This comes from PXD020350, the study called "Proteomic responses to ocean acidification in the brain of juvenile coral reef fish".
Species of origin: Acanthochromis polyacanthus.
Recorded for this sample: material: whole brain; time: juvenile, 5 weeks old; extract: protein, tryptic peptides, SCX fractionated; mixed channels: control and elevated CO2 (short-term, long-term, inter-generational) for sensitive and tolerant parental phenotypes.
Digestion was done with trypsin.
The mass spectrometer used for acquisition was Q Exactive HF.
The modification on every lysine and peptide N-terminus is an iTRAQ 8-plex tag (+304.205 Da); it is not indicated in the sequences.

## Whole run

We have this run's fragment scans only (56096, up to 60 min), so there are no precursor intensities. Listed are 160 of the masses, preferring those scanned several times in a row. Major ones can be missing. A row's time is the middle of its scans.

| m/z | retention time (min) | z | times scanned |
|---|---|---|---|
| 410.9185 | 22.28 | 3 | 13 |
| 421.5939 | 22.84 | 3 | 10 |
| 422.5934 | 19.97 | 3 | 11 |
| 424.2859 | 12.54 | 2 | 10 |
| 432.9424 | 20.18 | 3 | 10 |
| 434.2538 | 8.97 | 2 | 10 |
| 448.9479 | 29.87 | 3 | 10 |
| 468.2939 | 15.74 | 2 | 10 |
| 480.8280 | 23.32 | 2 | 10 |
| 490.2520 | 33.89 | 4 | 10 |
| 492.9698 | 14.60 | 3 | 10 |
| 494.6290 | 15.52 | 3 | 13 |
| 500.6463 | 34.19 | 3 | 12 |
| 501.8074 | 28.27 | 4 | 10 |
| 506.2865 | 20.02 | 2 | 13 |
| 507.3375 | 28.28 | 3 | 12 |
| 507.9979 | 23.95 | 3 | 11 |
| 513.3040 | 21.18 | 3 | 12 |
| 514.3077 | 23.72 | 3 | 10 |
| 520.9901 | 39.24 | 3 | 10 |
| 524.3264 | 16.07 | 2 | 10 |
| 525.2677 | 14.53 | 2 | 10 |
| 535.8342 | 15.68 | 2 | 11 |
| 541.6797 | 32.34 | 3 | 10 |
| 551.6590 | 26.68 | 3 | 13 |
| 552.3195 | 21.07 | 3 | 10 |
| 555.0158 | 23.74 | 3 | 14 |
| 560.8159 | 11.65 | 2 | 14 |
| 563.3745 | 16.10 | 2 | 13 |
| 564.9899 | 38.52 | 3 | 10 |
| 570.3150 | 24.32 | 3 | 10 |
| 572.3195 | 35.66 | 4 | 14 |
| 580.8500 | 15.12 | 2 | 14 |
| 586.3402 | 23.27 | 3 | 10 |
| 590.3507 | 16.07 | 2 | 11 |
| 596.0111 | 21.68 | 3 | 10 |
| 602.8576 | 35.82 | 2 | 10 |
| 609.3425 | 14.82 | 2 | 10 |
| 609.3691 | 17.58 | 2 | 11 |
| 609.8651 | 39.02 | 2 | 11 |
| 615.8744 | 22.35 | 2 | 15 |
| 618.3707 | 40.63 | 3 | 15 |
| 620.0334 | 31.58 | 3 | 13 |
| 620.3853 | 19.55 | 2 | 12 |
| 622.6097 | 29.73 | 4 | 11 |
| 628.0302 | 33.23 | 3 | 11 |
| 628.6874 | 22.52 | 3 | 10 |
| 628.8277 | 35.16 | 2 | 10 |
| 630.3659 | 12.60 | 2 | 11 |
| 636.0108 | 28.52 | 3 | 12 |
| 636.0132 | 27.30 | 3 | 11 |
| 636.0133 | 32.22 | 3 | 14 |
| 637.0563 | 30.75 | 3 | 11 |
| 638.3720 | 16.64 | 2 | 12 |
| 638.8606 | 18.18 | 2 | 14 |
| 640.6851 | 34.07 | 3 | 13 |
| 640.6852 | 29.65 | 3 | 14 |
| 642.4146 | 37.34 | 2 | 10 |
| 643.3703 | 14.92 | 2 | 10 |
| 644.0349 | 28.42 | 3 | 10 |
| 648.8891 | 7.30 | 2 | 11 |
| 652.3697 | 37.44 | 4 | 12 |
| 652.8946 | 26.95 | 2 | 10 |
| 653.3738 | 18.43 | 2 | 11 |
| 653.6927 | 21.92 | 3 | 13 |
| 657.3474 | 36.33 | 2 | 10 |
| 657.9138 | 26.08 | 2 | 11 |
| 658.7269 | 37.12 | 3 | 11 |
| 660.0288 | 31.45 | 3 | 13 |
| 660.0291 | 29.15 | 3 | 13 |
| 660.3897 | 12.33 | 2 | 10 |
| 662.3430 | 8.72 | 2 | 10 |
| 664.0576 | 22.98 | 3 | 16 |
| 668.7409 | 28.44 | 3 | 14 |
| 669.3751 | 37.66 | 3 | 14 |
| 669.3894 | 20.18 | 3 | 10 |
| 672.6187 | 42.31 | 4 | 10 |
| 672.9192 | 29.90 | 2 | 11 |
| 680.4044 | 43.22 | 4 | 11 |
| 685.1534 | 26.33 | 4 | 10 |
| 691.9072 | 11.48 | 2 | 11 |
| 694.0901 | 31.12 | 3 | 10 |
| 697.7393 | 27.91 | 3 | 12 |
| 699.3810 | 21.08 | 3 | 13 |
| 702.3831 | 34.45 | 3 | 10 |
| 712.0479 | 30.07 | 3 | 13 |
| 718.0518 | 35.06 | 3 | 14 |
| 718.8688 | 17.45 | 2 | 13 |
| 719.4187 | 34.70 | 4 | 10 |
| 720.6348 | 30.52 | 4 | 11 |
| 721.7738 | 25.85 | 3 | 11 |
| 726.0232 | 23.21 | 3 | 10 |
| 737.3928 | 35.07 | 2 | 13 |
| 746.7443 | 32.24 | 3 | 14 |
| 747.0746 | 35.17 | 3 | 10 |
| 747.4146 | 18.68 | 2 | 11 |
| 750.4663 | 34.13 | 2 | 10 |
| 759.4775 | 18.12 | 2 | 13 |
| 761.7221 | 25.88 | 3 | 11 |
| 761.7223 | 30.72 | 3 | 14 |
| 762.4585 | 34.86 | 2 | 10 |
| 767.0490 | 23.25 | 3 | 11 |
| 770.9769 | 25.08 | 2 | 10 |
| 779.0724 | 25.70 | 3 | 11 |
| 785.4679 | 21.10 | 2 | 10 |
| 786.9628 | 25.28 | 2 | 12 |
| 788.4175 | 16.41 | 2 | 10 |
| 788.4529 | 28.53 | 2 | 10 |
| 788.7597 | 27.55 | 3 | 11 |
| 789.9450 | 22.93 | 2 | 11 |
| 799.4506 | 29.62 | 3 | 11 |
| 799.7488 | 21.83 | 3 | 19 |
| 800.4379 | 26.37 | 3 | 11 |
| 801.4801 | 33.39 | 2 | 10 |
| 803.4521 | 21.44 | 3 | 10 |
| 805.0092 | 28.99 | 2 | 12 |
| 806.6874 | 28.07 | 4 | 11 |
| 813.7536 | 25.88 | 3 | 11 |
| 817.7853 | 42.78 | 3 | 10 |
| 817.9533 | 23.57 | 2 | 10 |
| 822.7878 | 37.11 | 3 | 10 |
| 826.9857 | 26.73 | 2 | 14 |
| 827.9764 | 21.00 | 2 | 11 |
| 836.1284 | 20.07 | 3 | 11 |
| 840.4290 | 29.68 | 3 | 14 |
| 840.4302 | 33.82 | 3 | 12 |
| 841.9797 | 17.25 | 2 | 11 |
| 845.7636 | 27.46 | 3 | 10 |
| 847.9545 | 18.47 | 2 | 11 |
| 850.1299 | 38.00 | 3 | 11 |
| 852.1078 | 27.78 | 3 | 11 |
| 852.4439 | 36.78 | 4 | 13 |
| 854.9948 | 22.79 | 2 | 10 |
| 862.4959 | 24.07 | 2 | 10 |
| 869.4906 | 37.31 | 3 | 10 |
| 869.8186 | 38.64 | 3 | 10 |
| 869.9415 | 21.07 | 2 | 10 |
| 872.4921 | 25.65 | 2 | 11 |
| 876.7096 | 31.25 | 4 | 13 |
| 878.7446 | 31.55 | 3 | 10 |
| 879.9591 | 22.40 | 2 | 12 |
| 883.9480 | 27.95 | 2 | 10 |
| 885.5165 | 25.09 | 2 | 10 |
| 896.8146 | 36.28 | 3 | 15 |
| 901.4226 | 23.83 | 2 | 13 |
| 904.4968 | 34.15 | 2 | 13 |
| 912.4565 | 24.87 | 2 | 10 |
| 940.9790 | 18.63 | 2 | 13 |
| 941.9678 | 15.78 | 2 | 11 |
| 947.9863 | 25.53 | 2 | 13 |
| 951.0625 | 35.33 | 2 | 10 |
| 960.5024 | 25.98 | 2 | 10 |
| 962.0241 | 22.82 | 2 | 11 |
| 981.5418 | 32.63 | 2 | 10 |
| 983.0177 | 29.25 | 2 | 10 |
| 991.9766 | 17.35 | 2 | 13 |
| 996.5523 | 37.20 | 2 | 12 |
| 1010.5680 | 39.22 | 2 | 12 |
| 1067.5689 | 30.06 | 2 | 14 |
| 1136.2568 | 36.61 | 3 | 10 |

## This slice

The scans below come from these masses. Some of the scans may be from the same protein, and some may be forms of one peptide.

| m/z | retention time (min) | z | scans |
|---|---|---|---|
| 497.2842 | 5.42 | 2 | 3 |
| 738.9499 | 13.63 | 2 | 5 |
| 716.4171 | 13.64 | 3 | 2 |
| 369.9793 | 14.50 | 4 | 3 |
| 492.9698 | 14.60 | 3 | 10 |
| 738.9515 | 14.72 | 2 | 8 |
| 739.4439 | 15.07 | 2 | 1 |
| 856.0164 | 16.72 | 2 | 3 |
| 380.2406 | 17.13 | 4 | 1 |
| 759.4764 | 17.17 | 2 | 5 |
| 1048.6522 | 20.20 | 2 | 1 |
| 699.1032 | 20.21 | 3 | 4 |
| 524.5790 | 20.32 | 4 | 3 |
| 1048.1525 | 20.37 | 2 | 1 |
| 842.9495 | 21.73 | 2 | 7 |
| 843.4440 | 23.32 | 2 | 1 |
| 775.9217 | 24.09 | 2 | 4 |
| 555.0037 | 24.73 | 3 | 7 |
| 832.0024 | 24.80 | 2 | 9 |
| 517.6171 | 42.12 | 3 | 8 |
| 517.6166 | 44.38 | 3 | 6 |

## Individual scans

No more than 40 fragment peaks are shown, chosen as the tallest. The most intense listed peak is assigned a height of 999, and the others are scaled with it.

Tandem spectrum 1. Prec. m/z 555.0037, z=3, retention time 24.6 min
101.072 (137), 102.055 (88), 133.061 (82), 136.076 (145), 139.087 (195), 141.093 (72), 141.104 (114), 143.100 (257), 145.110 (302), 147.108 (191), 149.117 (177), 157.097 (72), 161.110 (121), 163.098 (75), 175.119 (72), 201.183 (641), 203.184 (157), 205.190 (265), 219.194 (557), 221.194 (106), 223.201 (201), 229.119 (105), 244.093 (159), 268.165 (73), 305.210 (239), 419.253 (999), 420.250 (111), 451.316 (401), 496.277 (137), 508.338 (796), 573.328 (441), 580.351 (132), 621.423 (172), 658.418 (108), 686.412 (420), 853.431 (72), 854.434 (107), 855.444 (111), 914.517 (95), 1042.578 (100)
Putative peptide: NPGLLDQIGK (0.99)
Source protein: Myelin basic protein (A0A3Q1EK22)
Fragment annotation: {"y1": 451.316, "y2": 508.338, "y3": 621.423, "b1": 419.253, "b3": 573.328, "b4": 686.412, "b6": 914.517, "b7": 1042.578, "a4": 658.418, "internal-PGL": 268.165, "internal-PGLLD": 496.277, "Imm-Q": 101.072, "intact tag": 305.210}

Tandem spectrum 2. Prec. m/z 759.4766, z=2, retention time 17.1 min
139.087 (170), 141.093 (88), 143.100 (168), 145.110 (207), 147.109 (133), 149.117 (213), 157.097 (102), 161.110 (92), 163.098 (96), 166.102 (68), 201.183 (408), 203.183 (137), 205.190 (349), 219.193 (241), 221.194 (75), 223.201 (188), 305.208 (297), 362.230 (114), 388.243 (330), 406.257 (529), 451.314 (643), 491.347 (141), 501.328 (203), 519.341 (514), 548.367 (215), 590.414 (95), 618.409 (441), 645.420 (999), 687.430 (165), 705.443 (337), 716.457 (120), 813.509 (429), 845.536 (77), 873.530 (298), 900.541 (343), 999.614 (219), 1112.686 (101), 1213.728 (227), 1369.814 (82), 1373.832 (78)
Putative peptide: TIVSPAPPK (0.99)
Source protein: Myelin basic protein (A0A3Q1EK22)
Fragment annotation: {"y1": 451.314, "y2": 548.367, "y3": 645.420, "y4": 716.457, "y5": 813.509, "y6": 900.541, "y7": 999.614, "y8": 1112.686, "b1": 406.257, "b2": 519.341, "b3": 618.409, "b4": 705.443, "b6": 873.530, "b2-H2O": 501.328, "b4-H2O": 687.430, "a2": 491.347, "a3": 590.414, "a6": 845.536, "intact tag": 305.208}

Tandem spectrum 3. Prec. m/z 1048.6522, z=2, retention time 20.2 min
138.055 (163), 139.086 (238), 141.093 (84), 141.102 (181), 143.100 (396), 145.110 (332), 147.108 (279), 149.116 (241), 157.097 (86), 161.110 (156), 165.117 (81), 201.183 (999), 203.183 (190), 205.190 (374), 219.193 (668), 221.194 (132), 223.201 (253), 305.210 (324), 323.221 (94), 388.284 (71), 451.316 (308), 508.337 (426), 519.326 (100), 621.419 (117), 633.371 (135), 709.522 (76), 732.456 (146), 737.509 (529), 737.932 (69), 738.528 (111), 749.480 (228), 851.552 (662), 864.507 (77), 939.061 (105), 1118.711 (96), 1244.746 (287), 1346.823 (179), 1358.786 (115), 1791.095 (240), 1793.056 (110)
Putative peptide: KNPGLLDQIGK at M+1 (0.99)
Source protein: Myelin basic protein (A0A3Q1EK22)
Fragment annotation: {"y1": 451.316, "y2": 508.337, "y3": 621.419, "y4": 749.480, "y5": 864.507, "y9": 1244.746, "y10": 1358.786, "b1": 737.509, "b2": 851.552, "b5": 1118.711, "b7": 1346.823, "y4-NH3": 732.456, "a1": 709.522, "intact tag": 305.210}

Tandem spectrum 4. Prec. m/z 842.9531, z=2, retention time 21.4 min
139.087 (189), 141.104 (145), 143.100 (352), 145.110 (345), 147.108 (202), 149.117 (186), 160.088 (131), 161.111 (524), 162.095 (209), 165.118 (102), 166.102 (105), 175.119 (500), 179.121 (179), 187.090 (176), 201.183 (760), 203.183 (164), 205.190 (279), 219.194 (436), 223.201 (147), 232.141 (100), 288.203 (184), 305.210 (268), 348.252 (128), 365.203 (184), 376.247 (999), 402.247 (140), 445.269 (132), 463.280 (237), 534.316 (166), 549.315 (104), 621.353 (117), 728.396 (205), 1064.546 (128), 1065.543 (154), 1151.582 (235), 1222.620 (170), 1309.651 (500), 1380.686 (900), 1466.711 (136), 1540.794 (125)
Putative peptide: ASASSSAQAAFGLGR (0.99)
Source protein: Myelin basic protein (A0A3Q1EK22)
Fragment annotation: {"y1": 175.119, "y2": 232.141, "y4": 402.247, "y5": 549.315, "y11": 1064.546, "y12": 1151.582, "y13": 1222.620, "y14": 1309.651, "b1": 376.247, "b2": 463.280, "b3": 534.316, "b4": 621.353, "b9": 1065.543, "b2-H2O": 445.269, "a1": 348.252, "intact tag": 305.210}

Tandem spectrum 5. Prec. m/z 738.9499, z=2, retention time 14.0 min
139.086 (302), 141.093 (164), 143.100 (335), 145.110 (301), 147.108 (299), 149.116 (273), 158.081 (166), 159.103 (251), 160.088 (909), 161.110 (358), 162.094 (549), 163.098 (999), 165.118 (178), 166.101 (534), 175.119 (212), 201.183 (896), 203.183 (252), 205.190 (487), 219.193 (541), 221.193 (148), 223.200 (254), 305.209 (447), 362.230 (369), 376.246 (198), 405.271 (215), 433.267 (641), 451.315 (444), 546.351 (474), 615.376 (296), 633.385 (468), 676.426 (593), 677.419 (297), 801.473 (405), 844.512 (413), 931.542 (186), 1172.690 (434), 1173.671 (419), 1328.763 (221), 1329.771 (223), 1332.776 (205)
Putative peptide: GALSPAPQK (0.99)
Source protein: Myelin basic protein (A0A3Q1EK22)
Fragment annotation: {"y1": 451.315, "y3": 676.426, "y5": 844.512, "y6": 931.542, "b1": 362.230, "b2": 433.267, "b3": 546.351, "b4": 633.385, "b6": 801.473, "b4-H2O": 615.376, "a2": 405.271, "intact tag": 305.209}

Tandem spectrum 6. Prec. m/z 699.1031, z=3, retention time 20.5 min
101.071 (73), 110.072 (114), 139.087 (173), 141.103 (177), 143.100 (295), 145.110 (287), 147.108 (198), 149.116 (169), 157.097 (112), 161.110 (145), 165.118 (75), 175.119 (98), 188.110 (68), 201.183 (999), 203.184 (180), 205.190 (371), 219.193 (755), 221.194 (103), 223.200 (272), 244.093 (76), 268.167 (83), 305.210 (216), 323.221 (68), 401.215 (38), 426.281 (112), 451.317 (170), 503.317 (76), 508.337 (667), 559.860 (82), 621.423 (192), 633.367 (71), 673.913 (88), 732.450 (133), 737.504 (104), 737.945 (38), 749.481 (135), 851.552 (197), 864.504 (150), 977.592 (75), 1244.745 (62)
Relative to scan 1, this peptide measures about 432.30 Da heavier. The peaks in common include that scan's y1, y2 and y3. Shifted by that mass: scan 1's b1 to 851.552 (b2 here).
Putative peptide: KNPGLLDQIGK (0.99)
Source protein: Myelin basic protein (A0A3Q1EK22)
Fragment annotation: {"y1": 451.317, "y2": 508.337, "y3": 621.423, "y4": 749.481, "y5": 864.504, "y6": 977.592, "y9": 1244.745, "b1": 737.504, "b2": 851.552, "b2^2": 426.281, "b4^2": 503.317, "b5^2": 559.860, "b7^2": 673.913, "b8^2": 737.945, "y4-NH3": 732.450, "internal-PGL": 268.167, "Imm-Q": 101.071, "intact tag": 305.210}

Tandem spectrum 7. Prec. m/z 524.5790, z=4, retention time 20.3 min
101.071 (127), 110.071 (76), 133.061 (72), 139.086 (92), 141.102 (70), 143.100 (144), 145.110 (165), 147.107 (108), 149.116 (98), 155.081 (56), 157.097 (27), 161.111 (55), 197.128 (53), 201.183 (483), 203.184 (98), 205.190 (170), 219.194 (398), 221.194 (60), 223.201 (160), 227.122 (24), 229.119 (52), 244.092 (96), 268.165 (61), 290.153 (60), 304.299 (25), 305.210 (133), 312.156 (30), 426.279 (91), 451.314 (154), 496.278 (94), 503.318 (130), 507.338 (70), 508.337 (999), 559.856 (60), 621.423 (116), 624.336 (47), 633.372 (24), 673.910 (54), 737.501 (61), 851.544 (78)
Same neutral mass as scan 6, at another charge and at about the same time. Recurring here: that scan's b2, b2^2, b4^2, b5^2, b7^2, y1, y2 and y3.
Putative peptide: KNPGLLDQIGK (0.99)
Source protein: Myelin basic protein (A0A3Q1EK22)
Fragment annotation: {"y1": 451.314, "y2": 508.337, "y3": 621.423, "b1": 737.501, "b2": 851.544, "b2^2": 426.279, "b4^2": 503.318, "b5^2": 559.856, "b7^2": 673.910, "internal-PGL": 268.165, "Imm-Q": 101.071, "intact tag": 305.210}

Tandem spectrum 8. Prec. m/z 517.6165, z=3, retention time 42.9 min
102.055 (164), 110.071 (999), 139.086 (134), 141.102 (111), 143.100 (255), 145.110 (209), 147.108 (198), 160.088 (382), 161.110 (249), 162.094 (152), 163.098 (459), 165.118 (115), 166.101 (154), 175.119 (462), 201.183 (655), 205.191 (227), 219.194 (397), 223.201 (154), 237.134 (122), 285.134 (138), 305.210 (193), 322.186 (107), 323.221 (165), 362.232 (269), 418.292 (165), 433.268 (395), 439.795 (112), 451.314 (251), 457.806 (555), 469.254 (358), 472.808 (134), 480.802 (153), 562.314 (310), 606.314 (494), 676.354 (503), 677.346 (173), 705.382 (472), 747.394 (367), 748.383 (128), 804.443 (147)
Putative peptide: GAENAVVHFFR (0.99)
Source protein: Myelin basic protein (A0A3Q1EK22)
Fragment annotation: {"y1": 175.119, "y2": 322.186, "y3": 469.254, "y4": 606.314, "y5": 705.382, "y6": 804.443, "b1": 362.232, "b2": 433.268, "b3": 562.314, "b4": 676.354, "b5": 747.394, "internal-VH": 237.134, "internal-HF": 285.134, "Imm-E": 102.055, "Imm-H": 110.071, "intact tag": 305.210}

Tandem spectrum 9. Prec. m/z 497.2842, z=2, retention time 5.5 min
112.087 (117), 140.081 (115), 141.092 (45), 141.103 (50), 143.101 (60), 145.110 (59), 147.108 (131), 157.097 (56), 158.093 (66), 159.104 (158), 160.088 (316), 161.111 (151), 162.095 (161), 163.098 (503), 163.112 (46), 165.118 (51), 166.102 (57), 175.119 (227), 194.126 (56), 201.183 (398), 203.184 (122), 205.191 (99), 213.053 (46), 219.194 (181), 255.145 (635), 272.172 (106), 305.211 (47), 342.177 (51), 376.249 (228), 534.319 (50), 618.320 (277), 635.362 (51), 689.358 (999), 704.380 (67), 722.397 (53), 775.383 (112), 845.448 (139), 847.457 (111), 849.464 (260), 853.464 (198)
Putative peptide: ASATSPR (0.99)
Source protein: Myelin basic protein (A0A3Q1EK22)
Fragment annotation: {"y1": 175.119, "y2": 272.172, "y6": 618.320, "b1": 376.249, "b3": 534.319, "b4": 635.362, "b5": 722.397, "y1-NH3": 158.093, "y2-NH3": 255.145, "y3-NH3": 342.177, "b5-H2O": 704.380, "Imm-R-NH3": 112.087, "intact tag": 305.211}

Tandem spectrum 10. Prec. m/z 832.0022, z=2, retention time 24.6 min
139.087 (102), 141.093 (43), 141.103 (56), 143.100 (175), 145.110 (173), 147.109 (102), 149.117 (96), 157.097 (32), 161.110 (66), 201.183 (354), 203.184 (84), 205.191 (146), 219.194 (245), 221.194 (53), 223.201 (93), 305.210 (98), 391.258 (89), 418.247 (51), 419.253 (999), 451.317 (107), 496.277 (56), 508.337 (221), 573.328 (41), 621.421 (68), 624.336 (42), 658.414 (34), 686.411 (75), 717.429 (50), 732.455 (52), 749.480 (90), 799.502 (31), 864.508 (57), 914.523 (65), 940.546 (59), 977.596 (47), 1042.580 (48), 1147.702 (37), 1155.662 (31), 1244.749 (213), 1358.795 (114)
Same neutral mass as scan 1, in a different charge state and at about the same time. Shared peaks include that scan's b1, b3, b4, b6, b7, y1, y2 and y3.
Putative peptide: NPGLLDQIGK (0.99)
Source protein: Myelin basic protein (A0A3Q1EK22)
Fragment annotation: {"y1": 451.317, "y2": 508.337, "y3": 621.421, "y4": 749.480, "y5": 864.508, "y6": 977.596, "y8": 1147.702, "y9": 1244.749, "b1": 419.253, "b3": 573.328, "b4": 686.411, "b5": 799.502, "b6": 914.523, "b7": 1042.580, "b8": 1155.662, "y4-NH3": 732.455, "a1": 391.258, "a4": 658.414, "internal-PGLLD": 496.277, "internal-PGLLDQ": 624.336, "intact tag": 305.210}

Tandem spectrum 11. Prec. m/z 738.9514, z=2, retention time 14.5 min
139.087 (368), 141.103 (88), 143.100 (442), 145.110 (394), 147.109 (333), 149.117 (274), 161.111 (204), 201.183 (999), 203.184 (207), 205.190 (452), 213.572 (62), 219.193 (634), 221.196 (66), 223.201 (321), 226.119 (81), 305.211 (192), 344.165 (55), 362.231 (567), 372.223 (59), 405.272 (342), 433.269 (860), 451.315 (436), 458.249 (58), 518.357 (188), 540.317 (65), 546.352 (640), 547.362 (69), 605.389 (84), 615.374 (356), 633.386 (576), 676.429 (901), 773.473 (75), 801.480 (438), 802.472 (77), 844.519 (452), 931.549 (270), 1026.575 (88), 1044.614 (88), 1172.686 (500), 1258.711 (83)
Same precursor as scan 5 and at about the same time. Recurring here: scan 5's b2, b3, b4, b6, y1, y3, y5 and y6.
Putative peptide: GALSPAPQK (0.99)
Source protein: Myelin basic protein (A0A3Q1EK22)
Fragment annotation: {"y1": 451.315, "y3": 676.429, "y5": 844.519, "y6": 931.549, "b1": 362.231, "b2": 433.269, "b3": 546.352, "b4": 633.386, "b6": 801.480, "b8": 1026.575, "b4-H2O": 615.374, "a2": 405.272, "a3": 518.357, "a4": 605.389, "internal-PQ": 226.119, "intact tag": 305.211}

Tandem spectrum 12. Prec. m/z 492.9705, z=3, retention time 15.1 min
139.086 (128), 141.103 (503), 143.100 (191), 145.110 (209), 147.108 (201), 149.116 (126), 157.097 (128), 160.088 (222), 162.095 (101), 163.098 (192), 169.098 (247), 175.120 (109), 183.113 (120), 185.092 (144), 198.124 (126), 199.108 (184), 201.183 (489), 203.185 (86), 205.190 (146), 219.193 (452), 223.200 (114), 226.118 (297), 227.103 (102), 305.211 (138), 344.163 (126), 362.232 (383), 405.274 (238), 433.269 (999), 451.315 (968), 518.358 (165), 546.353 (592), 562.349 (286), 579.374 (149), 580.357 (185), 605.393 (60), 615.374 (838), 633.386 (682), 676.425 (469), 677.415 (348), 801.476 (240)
Same neutral mass as scan 11, in a different charge state. Shared peaks include that scan's b1, b2, b3, b4, b6, y1 and y3.
Putative peptide: GALSPAPQK (0.99)
Source protein: Myelin basic protein (A0A3Q1EK22)
Fragment annotation: {"y1": 451.315, "y2": 579.374, "y3": 676.425, "b1": 362.232, "b2": 433.269, "b3": 546.353, "b4": 633.386, "b6": 801.476, "y2-NH3": 562.349, "b4-H2O": 615.374, "a2": 405.274, "a3": 518.358, "a4": 605.393, "internal-PA-CO": 141.103, "internal-SP-CO": 157.097, "internal-PA": 169.098, "internal-SP": 185.092, "internal-PQ-CO": 198.124, "internal-PQ": 226.118, "intact tag": 305.211}

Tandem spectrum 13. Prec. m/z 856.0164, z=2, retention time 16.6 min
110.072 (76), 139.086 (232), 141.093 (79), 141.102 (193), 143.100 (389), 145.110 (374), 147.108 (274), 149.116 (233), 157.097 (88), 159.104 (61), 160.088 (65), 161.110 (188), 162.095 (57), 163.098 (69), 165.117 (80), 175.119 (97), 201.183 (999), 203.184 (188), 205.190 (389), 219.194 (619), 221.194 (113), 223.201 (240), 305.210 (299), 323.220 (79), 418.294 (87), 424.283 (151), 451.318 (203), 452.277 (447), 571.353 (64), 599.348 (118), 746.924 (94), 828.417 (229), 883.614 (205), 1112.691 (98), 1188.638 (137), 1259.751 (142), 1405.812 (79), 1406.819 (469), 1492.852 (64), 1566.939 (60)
Putative peptide: FFGGDKK (0.99)
Source protein: Myelin basic protein (A0A3Q1EK22)
Fragment annotation: {"y1": 451.318, "y2": 883.614, "y5": 1112.691, "y6": 1259.751, "b1": 452.277, "b2": 599.348, "b5": 828.417, "a1": 424.283, "a2": 571.353, "intact tag": 305.210}

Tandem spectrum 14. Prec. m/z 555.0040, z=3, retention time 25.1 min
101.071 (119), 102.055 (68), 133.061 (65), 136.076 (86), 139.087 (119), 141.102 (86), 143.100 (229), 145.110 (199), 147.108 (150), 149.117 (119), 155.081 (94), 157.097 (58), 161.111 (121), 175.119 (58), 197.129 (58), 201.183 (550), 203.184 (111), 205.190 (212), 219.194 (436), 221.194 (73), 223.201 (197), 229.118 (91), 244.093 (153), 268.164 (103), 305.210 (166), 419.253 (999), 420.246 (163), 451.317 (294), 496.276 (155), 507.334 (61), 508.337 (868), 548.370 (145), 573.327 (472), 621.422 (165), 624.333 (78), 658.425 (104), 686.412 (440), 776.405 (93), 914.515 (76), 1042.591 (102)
The same neutral mass as scan 10, in a different charge state and at about the same time. The peaks in common include that scan's b1, b3, b4, b6, y1, y2 and y3.
Putative peptide: NPGLLDQIGK (0.99)
Source protein: Myelin basic protein (A0A3Q1EK22)
Fragment annotation: {"y1": 451.317, "y2": 508.337, "y3": 621.422, "b1": 419.253, "b3": 573.327, "b4": 686.412, "b6": 914.515, "internal-PG": 155.081, "internal-LD": 229.118, "internal-DQ": 244.093, "internal-PGL": 268.164, "internal-PGLLD": 496.276, "internal-PGLLDQ": 624.333, "Imm-Q": 101.071, "intact tag": 305.210}

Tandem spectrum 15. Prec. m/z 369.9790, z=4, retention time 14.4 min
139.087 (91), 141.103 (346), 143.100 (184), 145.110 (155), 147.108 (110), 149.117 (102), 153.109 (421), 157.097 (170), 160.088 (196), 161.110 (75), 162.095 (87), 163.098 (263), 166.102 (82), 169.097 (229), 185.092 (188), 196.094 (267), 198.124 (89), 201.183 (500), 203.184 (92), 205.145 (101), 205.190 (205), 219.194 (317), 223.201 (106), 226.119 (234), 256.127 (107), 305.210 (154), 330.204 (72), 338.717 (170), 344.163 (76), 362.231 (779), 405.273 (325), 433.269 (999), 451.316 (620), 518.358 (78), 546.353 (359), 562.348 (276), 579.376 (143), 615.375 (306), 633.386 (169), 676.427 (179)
The same neutral mass as scan 11, at another charge and at about the same time. Shared peaks include scan 11's b1, b2, b3, b4, y1 and y3.
Putative peptide: GALSPAPQK (0.99)
Source protein: Myelin basic protein (A0A3Q1EK22)
Fragment annotation: {"y1": 451.316, "y2": 579.376, "y3": 676.427, "y3^2": 338.717, "b1": 362.231, "b2": 433.269, "b3": 546.353, "b4": 633.386, "y2-NH3": 562.348, "y3-NH3^2": 330.204, "b4-H2O": 615.375, "a2": 405.273, "a3": 518.358, "internal-PA-CO": 141.103, "internal-SP-CO": 157.097, "internal-PA": 169.097, "internal-SP": 185.092, "internal-PQ-CO": 198.124, "internal-PQ": 226.119, "internal-SPA": 256.127, "intact tag": 305.210}

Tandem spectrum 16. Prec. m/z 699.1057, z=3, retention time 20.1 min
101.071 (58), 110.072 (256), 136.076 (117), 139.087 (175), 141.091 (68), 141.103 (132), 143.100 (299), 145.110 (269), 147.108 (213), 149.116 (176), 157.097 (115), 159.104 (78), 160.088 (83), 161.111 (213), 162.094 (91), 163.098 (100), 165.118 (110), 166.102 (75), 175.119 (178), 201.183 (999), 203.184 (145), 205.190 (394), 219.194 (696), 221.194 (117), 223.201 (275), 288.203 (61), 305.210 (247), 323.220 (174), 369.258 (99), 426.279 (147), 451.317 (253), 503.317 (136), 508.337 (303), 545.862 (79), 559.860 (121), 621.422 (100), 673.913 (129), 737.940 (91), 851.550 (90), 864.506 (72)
The same precursor as scan 6 and at about the same time. The peaks in common include that scan's b4^2, b5^2, b7^2, b8^2, y1, y2, y3 and y5.
Putative peptide: KNPGLLDQIGK (0.99)
Source protein: Myelin basic protein (A0A3Q1EK22)
Fragment annotation: {"y1": 451.317, "y2": 508.337, "y3": 621.422, "y5": 864.506, "b1^2": 369.258, "b2": 851.550, "b2^2": 426.279, "b4^2": 503.317, "b5^2": 559.860, "b7^2": 673.913, "b8^2": 737.940, "Imm-Q": 101.071, "intact tag": 305.210}

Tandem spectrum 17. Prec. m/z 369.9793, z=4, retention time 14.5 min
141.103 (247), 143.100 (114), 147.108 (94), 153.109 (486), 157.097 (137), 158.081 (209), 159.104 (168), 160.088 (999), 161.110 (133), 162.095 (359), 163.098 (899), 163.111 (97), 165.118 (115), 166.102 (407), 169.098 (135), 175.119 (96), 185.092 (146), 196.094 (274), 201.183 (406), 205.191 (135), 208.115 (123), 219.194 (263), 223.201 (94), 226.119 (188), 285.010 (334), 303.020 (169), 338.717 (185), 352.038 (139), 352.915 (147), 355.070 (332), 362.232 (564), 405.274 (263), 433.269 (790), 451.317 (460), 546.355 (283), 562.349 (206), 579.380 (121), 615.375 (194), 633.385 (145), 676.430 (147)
Same neutral mass as scan 11, in a different charge state and at about the same time. Shared peaks include that scan's b1, b2, b3, b4, y1 and y3.
Putative peptide: GALSPAPQK (0.99)
Source protein: Myelin basic protein (A0A3Q1EK22)
Fragment annotation: {"y1": 451.317, "y2": 579.380, "y3": 676.430, "y3^2": 338.717, "b1": 362.232, "b2": 433.269, "b3": 546.355, "b4": 633.385, "y2-NH3": 562.349, "b4-H2O": 615.375, "a2": 405.274}

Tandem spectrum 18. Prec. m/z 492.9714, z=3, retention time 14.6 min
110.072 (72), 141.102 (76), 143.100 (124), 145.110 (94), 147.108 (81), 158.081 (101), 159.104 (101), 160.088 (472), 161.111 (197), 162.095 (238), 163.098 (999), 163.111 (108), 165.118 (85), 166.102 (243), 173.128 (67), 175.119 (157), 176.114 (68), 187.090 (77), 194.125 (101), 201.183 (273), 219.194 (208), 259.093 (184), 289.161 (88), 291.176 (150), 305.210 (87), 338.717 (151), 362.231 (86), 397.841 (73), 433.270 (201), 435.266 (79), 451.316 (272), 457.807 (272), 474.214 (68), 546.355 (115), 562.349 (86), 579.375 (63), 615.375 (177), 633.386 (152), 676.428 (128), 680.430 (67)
Same precursor as scan 12. Shared peaks include scan 12's b1, b2, b3, b4, y1, y2 and y3.
Putative peptide: GALSPAPQK (0.99)
Source protein: Myelin basic protein (A0A3Q1EK22)
Fragment annotation: {"y1": 451.316, "y2": 579.375, "y3": 676.428, "y3^2": 338.717, "b1": 362.231, "b2": 433.270, "b3": 546.355, "b4": 633.386, "y2-NH3": 562.349, "b4-H2O": 615.375, "intact tag": 305.210}

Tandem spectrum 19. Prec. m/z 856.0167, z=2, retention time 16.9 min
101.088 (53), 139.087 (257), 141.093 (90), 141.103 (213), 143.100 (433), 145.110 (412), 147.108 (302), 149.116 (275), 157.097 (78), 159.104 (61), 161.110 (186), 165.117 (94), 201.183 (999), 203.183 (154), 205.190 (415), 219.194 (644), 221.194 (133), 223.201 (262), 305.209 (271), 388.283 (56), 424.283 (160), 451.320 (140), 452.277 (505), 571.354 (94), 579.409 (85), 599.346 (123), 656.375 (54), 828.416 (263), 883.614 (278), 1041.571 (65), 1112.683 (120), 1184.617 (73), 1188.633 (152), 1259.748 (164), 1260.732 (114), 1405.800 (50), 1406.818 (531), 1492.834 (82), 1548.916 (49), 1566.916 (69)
Same precursor as scan 13 and at about the same time. Shared peaks include scan 13's b1, b2, b5, y1, y2, y5 and y6.
Putative peptide: FFGGDKK (0.99)
Source protein: Myelin basic protein (A0A3Q1EK22)
Fragment annotation: {"y1": 451.320, "y2": 883.614, "y5": 1112.683, "y6": 1259.748, "b1": 452.277, "b2": 599.346, "b3": 656.375, "b5": 828.416, "b6": 1260.732, "a1": 424.283, "a2": 571.354, "intact tag": 305.209}

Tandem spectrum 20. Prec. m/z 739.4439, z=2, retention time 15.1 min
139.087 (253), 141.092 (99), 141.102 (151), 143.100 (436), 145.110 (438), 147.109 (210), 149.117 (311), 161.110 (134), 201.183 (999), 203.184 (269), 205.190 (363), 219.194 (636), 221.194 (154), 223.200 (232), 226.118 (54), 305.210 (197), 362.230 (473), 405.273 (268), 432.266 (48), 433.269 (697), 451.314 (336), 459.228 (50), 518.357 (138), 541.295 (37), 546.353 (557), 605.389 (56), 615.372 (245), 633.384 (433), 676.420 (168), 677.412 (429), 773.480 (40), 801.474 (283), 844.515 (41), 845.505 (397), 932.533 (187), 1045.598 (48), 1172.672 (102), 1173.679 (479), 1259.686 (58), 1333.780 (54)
Relative to scan 18, this peptide measures about 0.98 Da heavier. Shared peaks include scan 18's b1, b2, b3, b4 and y1. Shifted by that mass: scan 18's y3 to 677.412.
Putative peptide: GALSPAPQ(deam)K (0.98)
Source protein: Myelin basic protein (A0A3Q1EK22)
Fragment annotation: {"y1": 451.314, "y3": 677.412, "y5": 845.505, "y6": 932.533, "b1": 362.230, "b2": 433.269, "b3": 546.353, "b4": 633.384, "b6": 801.474, "b4-H2O": 615.372, "a2": 405.273, "a3": 518.357, "a4": 605.389, "a6": 773.480, "intact tag": 305.210}

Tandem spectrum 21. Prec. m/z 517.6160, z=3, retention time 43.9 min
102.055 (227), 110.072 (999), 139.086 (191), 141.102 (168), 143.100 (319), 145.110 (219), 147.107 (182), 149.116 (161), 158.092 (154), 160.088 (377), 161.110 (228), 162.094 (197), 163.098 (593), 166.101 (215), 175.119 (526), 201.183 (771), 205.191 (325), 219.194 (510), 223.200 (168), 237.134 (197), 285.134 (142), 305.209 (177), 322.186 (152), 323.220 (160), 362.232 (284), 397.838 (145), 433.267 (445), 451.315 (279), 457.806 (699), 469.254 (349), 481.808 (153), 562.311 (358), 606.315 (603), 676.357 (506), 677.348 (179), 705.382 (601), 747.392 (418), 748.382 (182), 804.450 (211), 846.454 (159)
The same precursor as scan 8. Recurring here: scan 8's b4, b5, y1, y2, y3, y4, y5 and y6.
Putative peptide: GAENAVVHFFR (0.99)
Source protein: Myelin basic protein (A0A3Q1EK22)
Fragment annotation: {"y1": 175.119, "y2": 322.186, "y3": 469.254, "y4": 606.315, "y5": 705.382, "y6": 804.450, "b1": 362.232, "b2": 433.267, "b3": 562.311, "b4": 676.357, "b5": 747.392, "b6": 846.454, "y1-NH3": 158.092, "internal-VH": 237.134, "internal-HF": 285.134, "Imm-E": 102.055, "Imm-H": 110.072}

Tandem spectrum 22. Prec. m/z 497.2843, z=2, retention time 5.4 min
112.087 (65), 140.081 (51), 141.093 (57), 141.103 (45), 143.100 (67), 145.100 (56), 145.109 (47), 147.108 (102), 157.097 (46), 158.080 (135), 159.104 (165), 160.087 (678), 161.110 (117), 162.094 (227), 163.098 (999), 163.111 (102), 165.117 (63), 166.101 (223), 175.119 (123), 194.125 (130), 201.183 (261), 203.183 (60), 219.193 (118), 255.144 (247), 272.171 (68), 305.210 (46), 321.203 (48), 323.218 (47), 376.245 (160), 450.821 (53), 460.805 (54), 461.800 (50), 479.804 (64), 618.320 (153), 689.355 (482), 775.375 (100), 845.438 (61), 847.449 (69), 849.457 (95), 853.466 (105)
The same precursor as scan 9 and at about the same time. Shared peaks include that scan's b1, y1, y2 and y6.
Putative peptide: ASATSPR (0.90)
Source protein: Myelin basic protein (A0A3Q1EK22)
Fragment annotation: {"y1": 175.119, "y2": 272.171, "y6": 618.320, "b1": 376.245, "y2-NH3": 255.144, "Imm-R-NH3": 112.087}

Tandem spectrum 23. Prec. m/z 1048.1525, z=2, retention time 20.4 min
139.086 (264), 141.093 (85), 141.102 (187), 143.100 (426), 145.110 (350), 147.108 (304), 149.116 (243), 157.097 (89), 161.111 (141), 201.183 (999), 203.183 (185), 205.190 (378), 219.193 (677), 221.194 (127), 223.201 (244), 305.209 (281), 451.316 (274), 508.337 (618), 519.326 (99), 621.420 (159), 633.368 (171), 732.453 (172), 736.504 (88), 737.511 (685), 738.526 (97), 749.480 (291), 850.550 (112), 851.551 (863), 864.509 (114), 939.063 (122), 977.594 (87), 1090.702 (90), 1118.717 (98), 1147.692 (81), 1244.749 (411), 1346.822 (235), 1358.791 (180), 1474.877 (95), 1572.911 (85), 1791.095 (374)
The same neutral mass as scan 6, at another charge and at about the same time. The peaks in common include that scan's b2, y1, y2, y3, y4, y5, y6 and y9.
Putative peptide: KNPGLLDQIGK (0.99)
Source protein: Myelin basic protein (A0A3Q1EK22)
Fragment annotation: {"y1": 451.316, "y2": 508.337, "y3": 621.420, "y4": 749.480, "y5": 864.509, "y6": 977.594, "y8": 1147.692, "y9": 1244.749, "y10": 1358.791, "b1": 737.511, "b2": 851.551, "b5": 1118.717, "b7": 1346.822, "b8": 1474.877, "y4-NH3": 732.453, "intact tag": 305.209}

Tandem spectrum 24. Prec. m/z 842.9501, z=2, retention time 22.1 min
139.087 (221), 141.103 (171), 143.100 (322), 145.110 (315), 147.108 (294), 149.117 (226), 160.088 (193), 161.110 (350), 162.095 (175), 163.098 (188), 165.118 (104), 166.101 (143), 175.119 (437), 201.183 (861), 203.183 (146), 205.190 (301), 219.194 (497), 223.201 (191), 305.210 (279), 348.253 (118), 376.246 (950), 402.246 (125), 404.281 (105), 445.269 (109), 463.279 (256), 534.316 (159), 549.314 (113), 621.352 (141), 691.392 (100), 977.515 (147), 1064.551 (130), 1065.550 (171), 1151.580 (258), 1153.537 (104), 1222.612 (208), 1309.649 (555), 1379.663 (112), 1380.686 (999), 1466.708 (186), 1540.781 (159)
Same precursor as scan 4. Shared peaks include scan 4's b9, y1, y4, y5, y11, y12, y13 and y14.
Putative peptide: ASASSSAQAAFGLGR (0.99)
Source protein: Myelin basic protein (A0A3Q1EK22)
Fragment annotation: {"y1": 175.119, "y4": 402.246, "y5": 549.314, "y7": 691.392, "y10": 977.515, "y11": 1064.551, "y12": 1151.580, "y13": 1222.612, "y14": 1309.649, "b1": 376.246, "b2": 463.279, "b3": 534.316, "b4": 621.352, "b9": 1065.550, "b2-H2O": 445.269, "a1": 348.253, "intact tag": 305.210}

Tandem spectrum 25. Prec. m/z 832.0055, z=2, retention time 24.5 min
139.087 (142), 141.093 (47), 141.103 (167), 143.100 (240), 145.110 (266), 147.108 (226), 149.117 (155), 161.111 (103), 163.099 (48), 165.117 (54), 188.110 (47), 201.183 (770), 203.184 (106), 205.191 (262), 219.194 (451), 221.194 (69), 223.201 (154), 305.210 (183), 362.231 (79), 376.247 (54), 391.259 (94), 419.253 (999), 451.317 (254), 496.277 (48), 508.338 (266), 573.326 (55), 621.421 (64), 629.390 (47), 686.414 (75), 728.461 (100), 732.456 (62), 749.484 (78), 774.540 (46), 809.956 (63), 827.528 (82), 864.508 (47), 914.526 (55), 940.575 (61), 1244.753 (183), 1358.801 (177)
The same neutral mass as scan 14, at another charge. The peaks in common include that scan's b1, b3, b4, b6, y1, y2 and y3.
Putative peptide: NPGLLDQIGK (0.99)
Source protein: Myelin basic protein (A0A3Q1EK22)
Fragment annotation: {"y1": 451.317, "y2": 508.338, "y3": 621.421, "y4": 749.484, "y5": 864.508, "y9": 1244.753, "b1": 419.253, "b3": 573.326, "b4": 686.414, "b6": 914.526, "y4-NH3": 732.456, "a1": 391.259, "internal-PGLLD": 496.277, "intact tag": 305.210}

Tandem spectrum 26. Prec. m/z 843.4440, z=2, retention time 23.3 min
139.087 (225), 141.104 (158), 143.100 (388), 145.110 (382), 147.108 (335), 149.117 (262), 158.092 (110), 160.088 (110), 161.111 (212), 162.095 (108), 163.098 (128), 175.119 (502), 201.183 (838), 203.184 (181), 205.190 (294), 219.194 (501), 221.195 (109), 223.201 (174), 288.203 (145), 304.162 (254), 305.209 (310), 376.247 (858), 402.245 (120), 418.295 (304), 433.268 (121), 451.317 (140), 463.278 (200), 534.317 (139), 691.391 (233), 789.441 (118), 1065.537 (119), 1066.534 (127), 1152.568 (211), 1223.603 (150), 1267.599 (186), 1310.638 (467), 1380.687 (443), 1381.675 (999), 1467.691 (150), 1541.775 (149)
Relative to scan 4, this peptide measures about 0.98 Da heavier. The peaks in common include scan 4's b1, b2, b3, y1 and y4. Moved by the same mass: scan 4's b9 to 1066.534, y11 to 1065.537, y12 to 1152.568, y13 to 1223.603, y14 to 1310.638.
Putative peptide: ASASSSAQ(deam)AAFGLGR (0.95)
Source protein: Myelin basic protein (A0A3Q1EK22)
Fragment annotation: {"y1": 175.119, "y4": 402.245, "y7": 691.391, "y11": 1065.537, "y12": 1152.568, "y13": 1223.603, "y14": 1310.638, "b1": 376.247, "b2": 463.278, "b3": 534.317, "b9": 1066.534, "y1-NH3": 158.092, "b11-NH3": 1267.599}

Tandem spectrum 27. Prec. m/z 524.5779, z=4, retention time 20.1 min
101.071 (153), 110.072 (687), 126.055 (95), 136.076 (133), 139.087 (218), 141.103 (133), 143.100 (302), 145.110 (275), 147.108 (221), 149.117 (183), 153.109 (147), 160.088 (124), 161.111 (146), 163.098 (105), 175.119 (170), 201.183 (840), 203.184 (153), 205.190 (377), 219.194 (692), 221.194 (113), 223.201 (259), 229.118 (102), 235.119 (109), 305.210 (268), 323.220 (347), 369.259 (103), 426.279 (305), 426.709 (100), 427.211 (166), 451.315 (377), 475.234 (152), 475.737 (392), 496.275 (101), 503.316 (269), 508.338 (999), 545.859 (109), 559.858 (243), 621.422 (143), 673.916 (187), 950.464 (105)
The same precursor as scan 7 and at about the same time. Recurring here: scan 7's b2^2, b4^2, b5^2, b7^2, y1, y2 and y3.
Putative peptide: KNPGLLDQIGK (0.99)
Source protein: Myelin basic protein (A0A3Q1EK22)
Fragment annotation: {"y1": 451.315, "y2": 508.338, "y3": 621.422, "b1^2": 369.259, "b2^2": 426.279, "b4^2": 503.316, "b5^2": 559.858, "b7^2": 673.916, "internal-PGLLD": 496.275, "Imm-Q": 101.071, "intact tag": 305.210}

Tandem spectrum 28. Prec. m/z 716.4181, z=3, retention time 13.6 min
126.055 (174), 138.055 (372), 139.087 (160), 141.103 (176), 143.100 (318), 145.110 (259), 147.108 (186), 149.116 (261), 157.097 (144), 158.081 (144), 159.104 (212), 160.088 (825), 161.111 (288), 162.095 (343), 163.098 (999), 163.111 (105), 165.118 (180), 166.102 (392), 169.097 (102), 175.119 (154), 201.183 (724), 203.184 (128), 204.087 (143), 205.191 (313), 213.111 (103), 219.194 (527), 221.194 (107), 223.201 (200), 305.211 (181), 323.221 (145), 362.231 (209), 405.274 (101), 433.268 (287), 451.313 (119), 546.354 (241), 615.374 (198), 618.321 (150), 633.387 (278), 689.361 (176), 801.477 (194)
Against scan 18, the neutral mass is about 670.34 Da heavier. The peaks in common include scan 18's b1, b2, b3 and b4.
Putative peptide: GALSPAPQKASATSPR (0.99)
Source protein: Myelin basic protein (A0A3Q1EK22)
Fragment annotation: {"y1": 175.119, "y6": 618.321, "y7": 689.361, "b1": 362.231, "b2": 433.268, "b3": 546.354, "b4": 633.387, "b6": 801.477, "b4-H2O": 615.374, "a2": 405.274, "intact tag": 305.211}

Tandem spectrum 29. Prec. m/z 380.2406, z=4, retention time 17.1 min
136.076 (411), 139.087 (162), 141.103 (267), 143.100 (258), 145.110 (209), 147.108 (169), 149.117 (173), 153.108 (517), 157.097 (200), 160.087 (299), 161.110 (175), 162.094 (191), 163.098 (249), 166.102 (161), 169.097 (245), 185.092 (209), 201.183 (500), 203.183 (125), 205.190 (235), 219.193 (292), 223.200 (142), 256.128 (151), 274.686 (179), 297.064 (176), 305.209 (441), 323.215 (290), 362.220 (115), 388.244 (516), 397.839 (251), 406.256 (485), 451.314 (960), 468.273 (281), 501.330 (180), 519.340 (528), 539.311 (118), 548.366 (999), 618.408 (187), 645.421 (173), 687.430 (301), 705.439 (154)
Same neutral mass as scan 2, in a different charge state and at about the same time. Shared peaks include that scan's b1, b2, b3, b4, y1, y2 and y3.
Putative peptide: TIVSPAPPK (0.90)
Source protein: Myelin basic protein (A0A3Q1EK22)
Fragment annotation: {"y1": 451.314, "y2": 548.366, "y2^2": 274.686, "y3": 645.421, "y3^2": 323.215, "b1": 406.256, "b2": 519.340, "b3": 618.408, "b4": 705.439, "b2-H2O": 501.330, "b4-H2O": 687.430, "internal-SPA": 256.128, "intact tag": 305.209}

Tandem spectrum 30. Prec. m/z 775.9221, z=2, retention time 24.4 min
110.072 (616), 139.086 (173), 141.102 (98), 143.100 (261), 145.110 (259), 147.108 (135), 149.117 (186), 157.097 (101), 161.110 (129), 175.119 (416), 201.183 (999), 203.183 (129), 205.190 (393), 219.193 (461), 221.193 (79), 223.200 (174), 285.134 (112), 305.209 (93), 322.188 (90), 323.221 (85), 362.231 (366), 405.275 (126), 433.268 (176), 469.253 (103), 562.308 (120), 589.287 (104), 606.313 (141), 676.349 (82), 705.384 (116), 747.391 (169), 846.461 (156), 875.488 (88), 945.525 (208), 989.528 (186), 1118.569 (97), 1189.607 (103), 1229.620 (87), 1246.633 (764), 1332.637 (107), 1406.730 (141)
The same neutral mass as scan 8, in a different charge state, but 18 min earlier. The peaks in common include that scan's b3, b4, b5, y1, y2, y3, y4 and y5.
Putative peptide: GAENAVVHFFR (0.99)
Source protein: Myelin basic protein (A0A3Q1EK22)
Fragment annotation: {"y1": 175.119, "y2": 322.188, "y3": 469.253, "y4": 606.313, "y5": 705.384, "y7": 875.488, "y8": 989.528, "y9": 1118.569, "y10": 1189.607, "b1": 362.231, "b2": 433.268, "b3": 562.308, "b4": 676.349, "b5": 747.391, "b6": 846.461, "b7": 945.525, "y4-NH3": 589.287, "a2": 405.275, "internal-HF": 285.134, "Imm-H": 110.072, "intact tag": 305.209}

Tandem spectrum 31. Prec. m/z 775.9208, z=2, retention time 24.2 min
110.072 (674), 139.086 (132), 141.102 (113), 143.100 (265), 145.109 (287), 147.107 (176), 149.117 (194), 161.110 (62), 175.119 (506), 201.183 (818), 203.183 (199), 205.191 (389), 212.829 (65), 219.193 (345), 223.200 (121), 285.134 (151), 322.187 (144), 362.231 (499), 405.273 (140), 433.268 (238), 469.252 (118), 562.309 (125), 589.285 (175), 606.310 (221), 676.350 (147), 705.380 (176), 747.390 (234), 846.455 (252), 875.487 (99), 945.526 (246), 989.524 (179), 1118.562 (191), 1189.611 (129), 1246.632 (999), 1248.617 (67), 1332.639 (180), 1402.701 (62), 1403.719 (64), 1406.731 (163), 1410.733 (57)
Same neutral mass as scan 8, in a different charge state, but 19 min earlier. Recurring here: that scan's b3, b4, b5, y1, y2, y3, y4 and y5.
Putative peptide: GAENAVVHFFR (0.99)
Source protein: Myelin basic protein (A0A3Q1EK22)
Fragment annotation: {"y1": 175.119, "y2": 322.187, "y3": 469.252, "y4": 606.310, "y5": 705.380, "y7": 875.487, "y8": 989.524, "y9": 1118.562, "y10": 1189.611, "b1": 362.231, "b2": 433.268, "b3": 562.309, "b4": 676.350, "b5": 747.390, "b6": 846.455, "b7": 945.526, "y4-NH3": 589.285, "a2": 405.273, "internal-HF": 285.134, "Imm-H": 110.072}

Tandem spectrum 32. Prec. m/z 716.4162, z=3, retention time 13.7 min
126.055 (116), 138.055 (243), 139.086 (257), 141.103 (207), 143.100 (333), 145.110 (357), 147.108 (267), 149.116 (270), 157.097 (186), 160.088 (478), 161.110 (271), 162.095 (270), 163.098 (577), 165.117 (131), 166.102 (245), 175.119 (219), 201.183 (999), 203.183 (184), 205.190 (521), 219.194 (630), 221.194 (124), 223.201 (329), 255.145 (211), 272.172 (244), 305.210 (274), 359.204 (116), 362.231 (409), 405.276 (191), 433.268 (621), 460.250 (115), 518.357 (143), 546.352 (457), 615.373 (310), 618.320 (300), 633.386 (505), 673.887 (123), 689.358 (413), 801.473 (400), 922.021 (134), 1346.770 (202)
Same precursor as scan 28 and at about the same time. The peaks in common include scan 28's b1, b2, b3, b4, b6, y1, y6 and y7.
Putative peptide: GALSPAPQKASATSPR (0.99)
Source protein: Myelin basic protein (A0A3Q1EK22)
Fragment annotation: {"y1": 175.119, "y2": 272.172, "y3": 359.204, "y4": 460.250, "y6": 618.320, "y7": 689.358, "y10": 1346.770, "y10^2": 673.887, "b1": 362.231, "b2": 433.268, "b3": 546.352, "b4": 633.386, "b6": 801.473, "y2-NH3": 255.145, "b4-H2O": 615.373, "a2": 405.276, "a3": 518.357, "intact tag": 305.210}

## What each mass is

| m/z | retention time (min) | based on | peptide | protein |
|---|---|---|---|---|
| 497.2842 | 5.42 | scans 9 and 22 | ASATSPR | Myelin basic protein (A0A3Q1EK22) |
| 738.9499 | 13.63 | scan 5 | GALSPAPQK | Myelin basic protein (A0A3Q1EK22) |
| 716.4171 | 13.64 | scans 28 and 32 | GALSPAPQKASATSPR | Myelin basic protein (A0A3Q1EK22) |
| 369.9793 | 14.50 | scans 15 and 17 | GALSPAPQK | Myelin basic protein (A0A3Q1EK22) |
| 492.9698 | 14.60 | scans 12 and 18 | GALSPAPQK | Myelin basic protein (A0A3Q1EK22) |
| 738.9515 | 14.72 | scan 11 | GALSPAPQK | Myelin basic protein (A0A3Q1EK22) |
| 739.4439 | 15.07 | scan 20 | GALSPAPQ(deam)K | Myelin basic protein (A0A3Q1EK22) |
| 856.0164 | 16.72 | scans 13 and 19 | FFGGDKK | Myelin basic protein (A0A3Q1EK22) |
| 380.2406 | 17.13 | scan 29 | TIVSPAPPK | Myelin basic protein (A0A3Q1EK22) |
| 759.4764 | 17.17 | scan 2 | TIVSPAPPK | Myelin basic protein (A0A3Q1EK22) |
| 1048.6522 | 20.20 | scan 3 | KNPGLLDQIGK at M+1 | Myelin basic protein (A0A3Q1EK22) |
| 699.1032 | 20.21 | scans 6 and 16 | KNPGLLDQIGK | Myelin basic protein (A0A3Q1EK22) |
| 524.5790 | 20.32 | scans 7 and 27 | KNPGLLDQIGK | Myelin basic protein (A0A3Q1EK22) |
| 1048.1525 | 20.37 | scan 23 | KNPGLLDQIGK | Myelin basic protein (A0A3Q1EK22) |
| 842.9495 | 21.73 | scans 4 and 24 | ASASSSAQAAFGLGR | Myelin basic protein (A0A3Q1EK22) |
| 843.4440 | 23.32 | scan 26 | ASASSSAQ(deam)AAFGLGR | Myelin basic protein (A0A3Q1EK22) |
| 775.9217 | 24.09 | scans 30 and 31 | GAENAVVHFFR | Myelin basic protein (A0A3Q1EK22) |
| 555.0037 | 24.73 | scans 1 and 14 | NPGLLDQIGK | Myelin basic protein (A0A3Q1EK22) |
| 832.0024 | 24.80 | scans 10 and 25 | NPGLLDQIGK | Myelin basic protein (A0A3Q1EK22) |
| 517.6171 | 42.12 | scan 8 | GAENAVVHFFR | Myelin basic protein (A0A3Q1EK22) |
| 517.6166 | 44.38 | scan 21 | GAENAVVHFFR | Myelin basic protein (A0A3Q1EK22) |

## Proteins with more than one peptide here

- Scans 1, 2, 3, 4, 5, 6, 7, 8, 9, 10, 11, 12, 13, 14, 15, 16, 17, 18, 19, 20, 21, 22, 23, 24, 25, 26, 27, 28, 29, 30, 31 and 32: 9 peptides of Myelin basic protein (A0A3Q1EK22). These scans cover residues 2-16, 19-36, 45-60 and 63-82 of its 132 residues.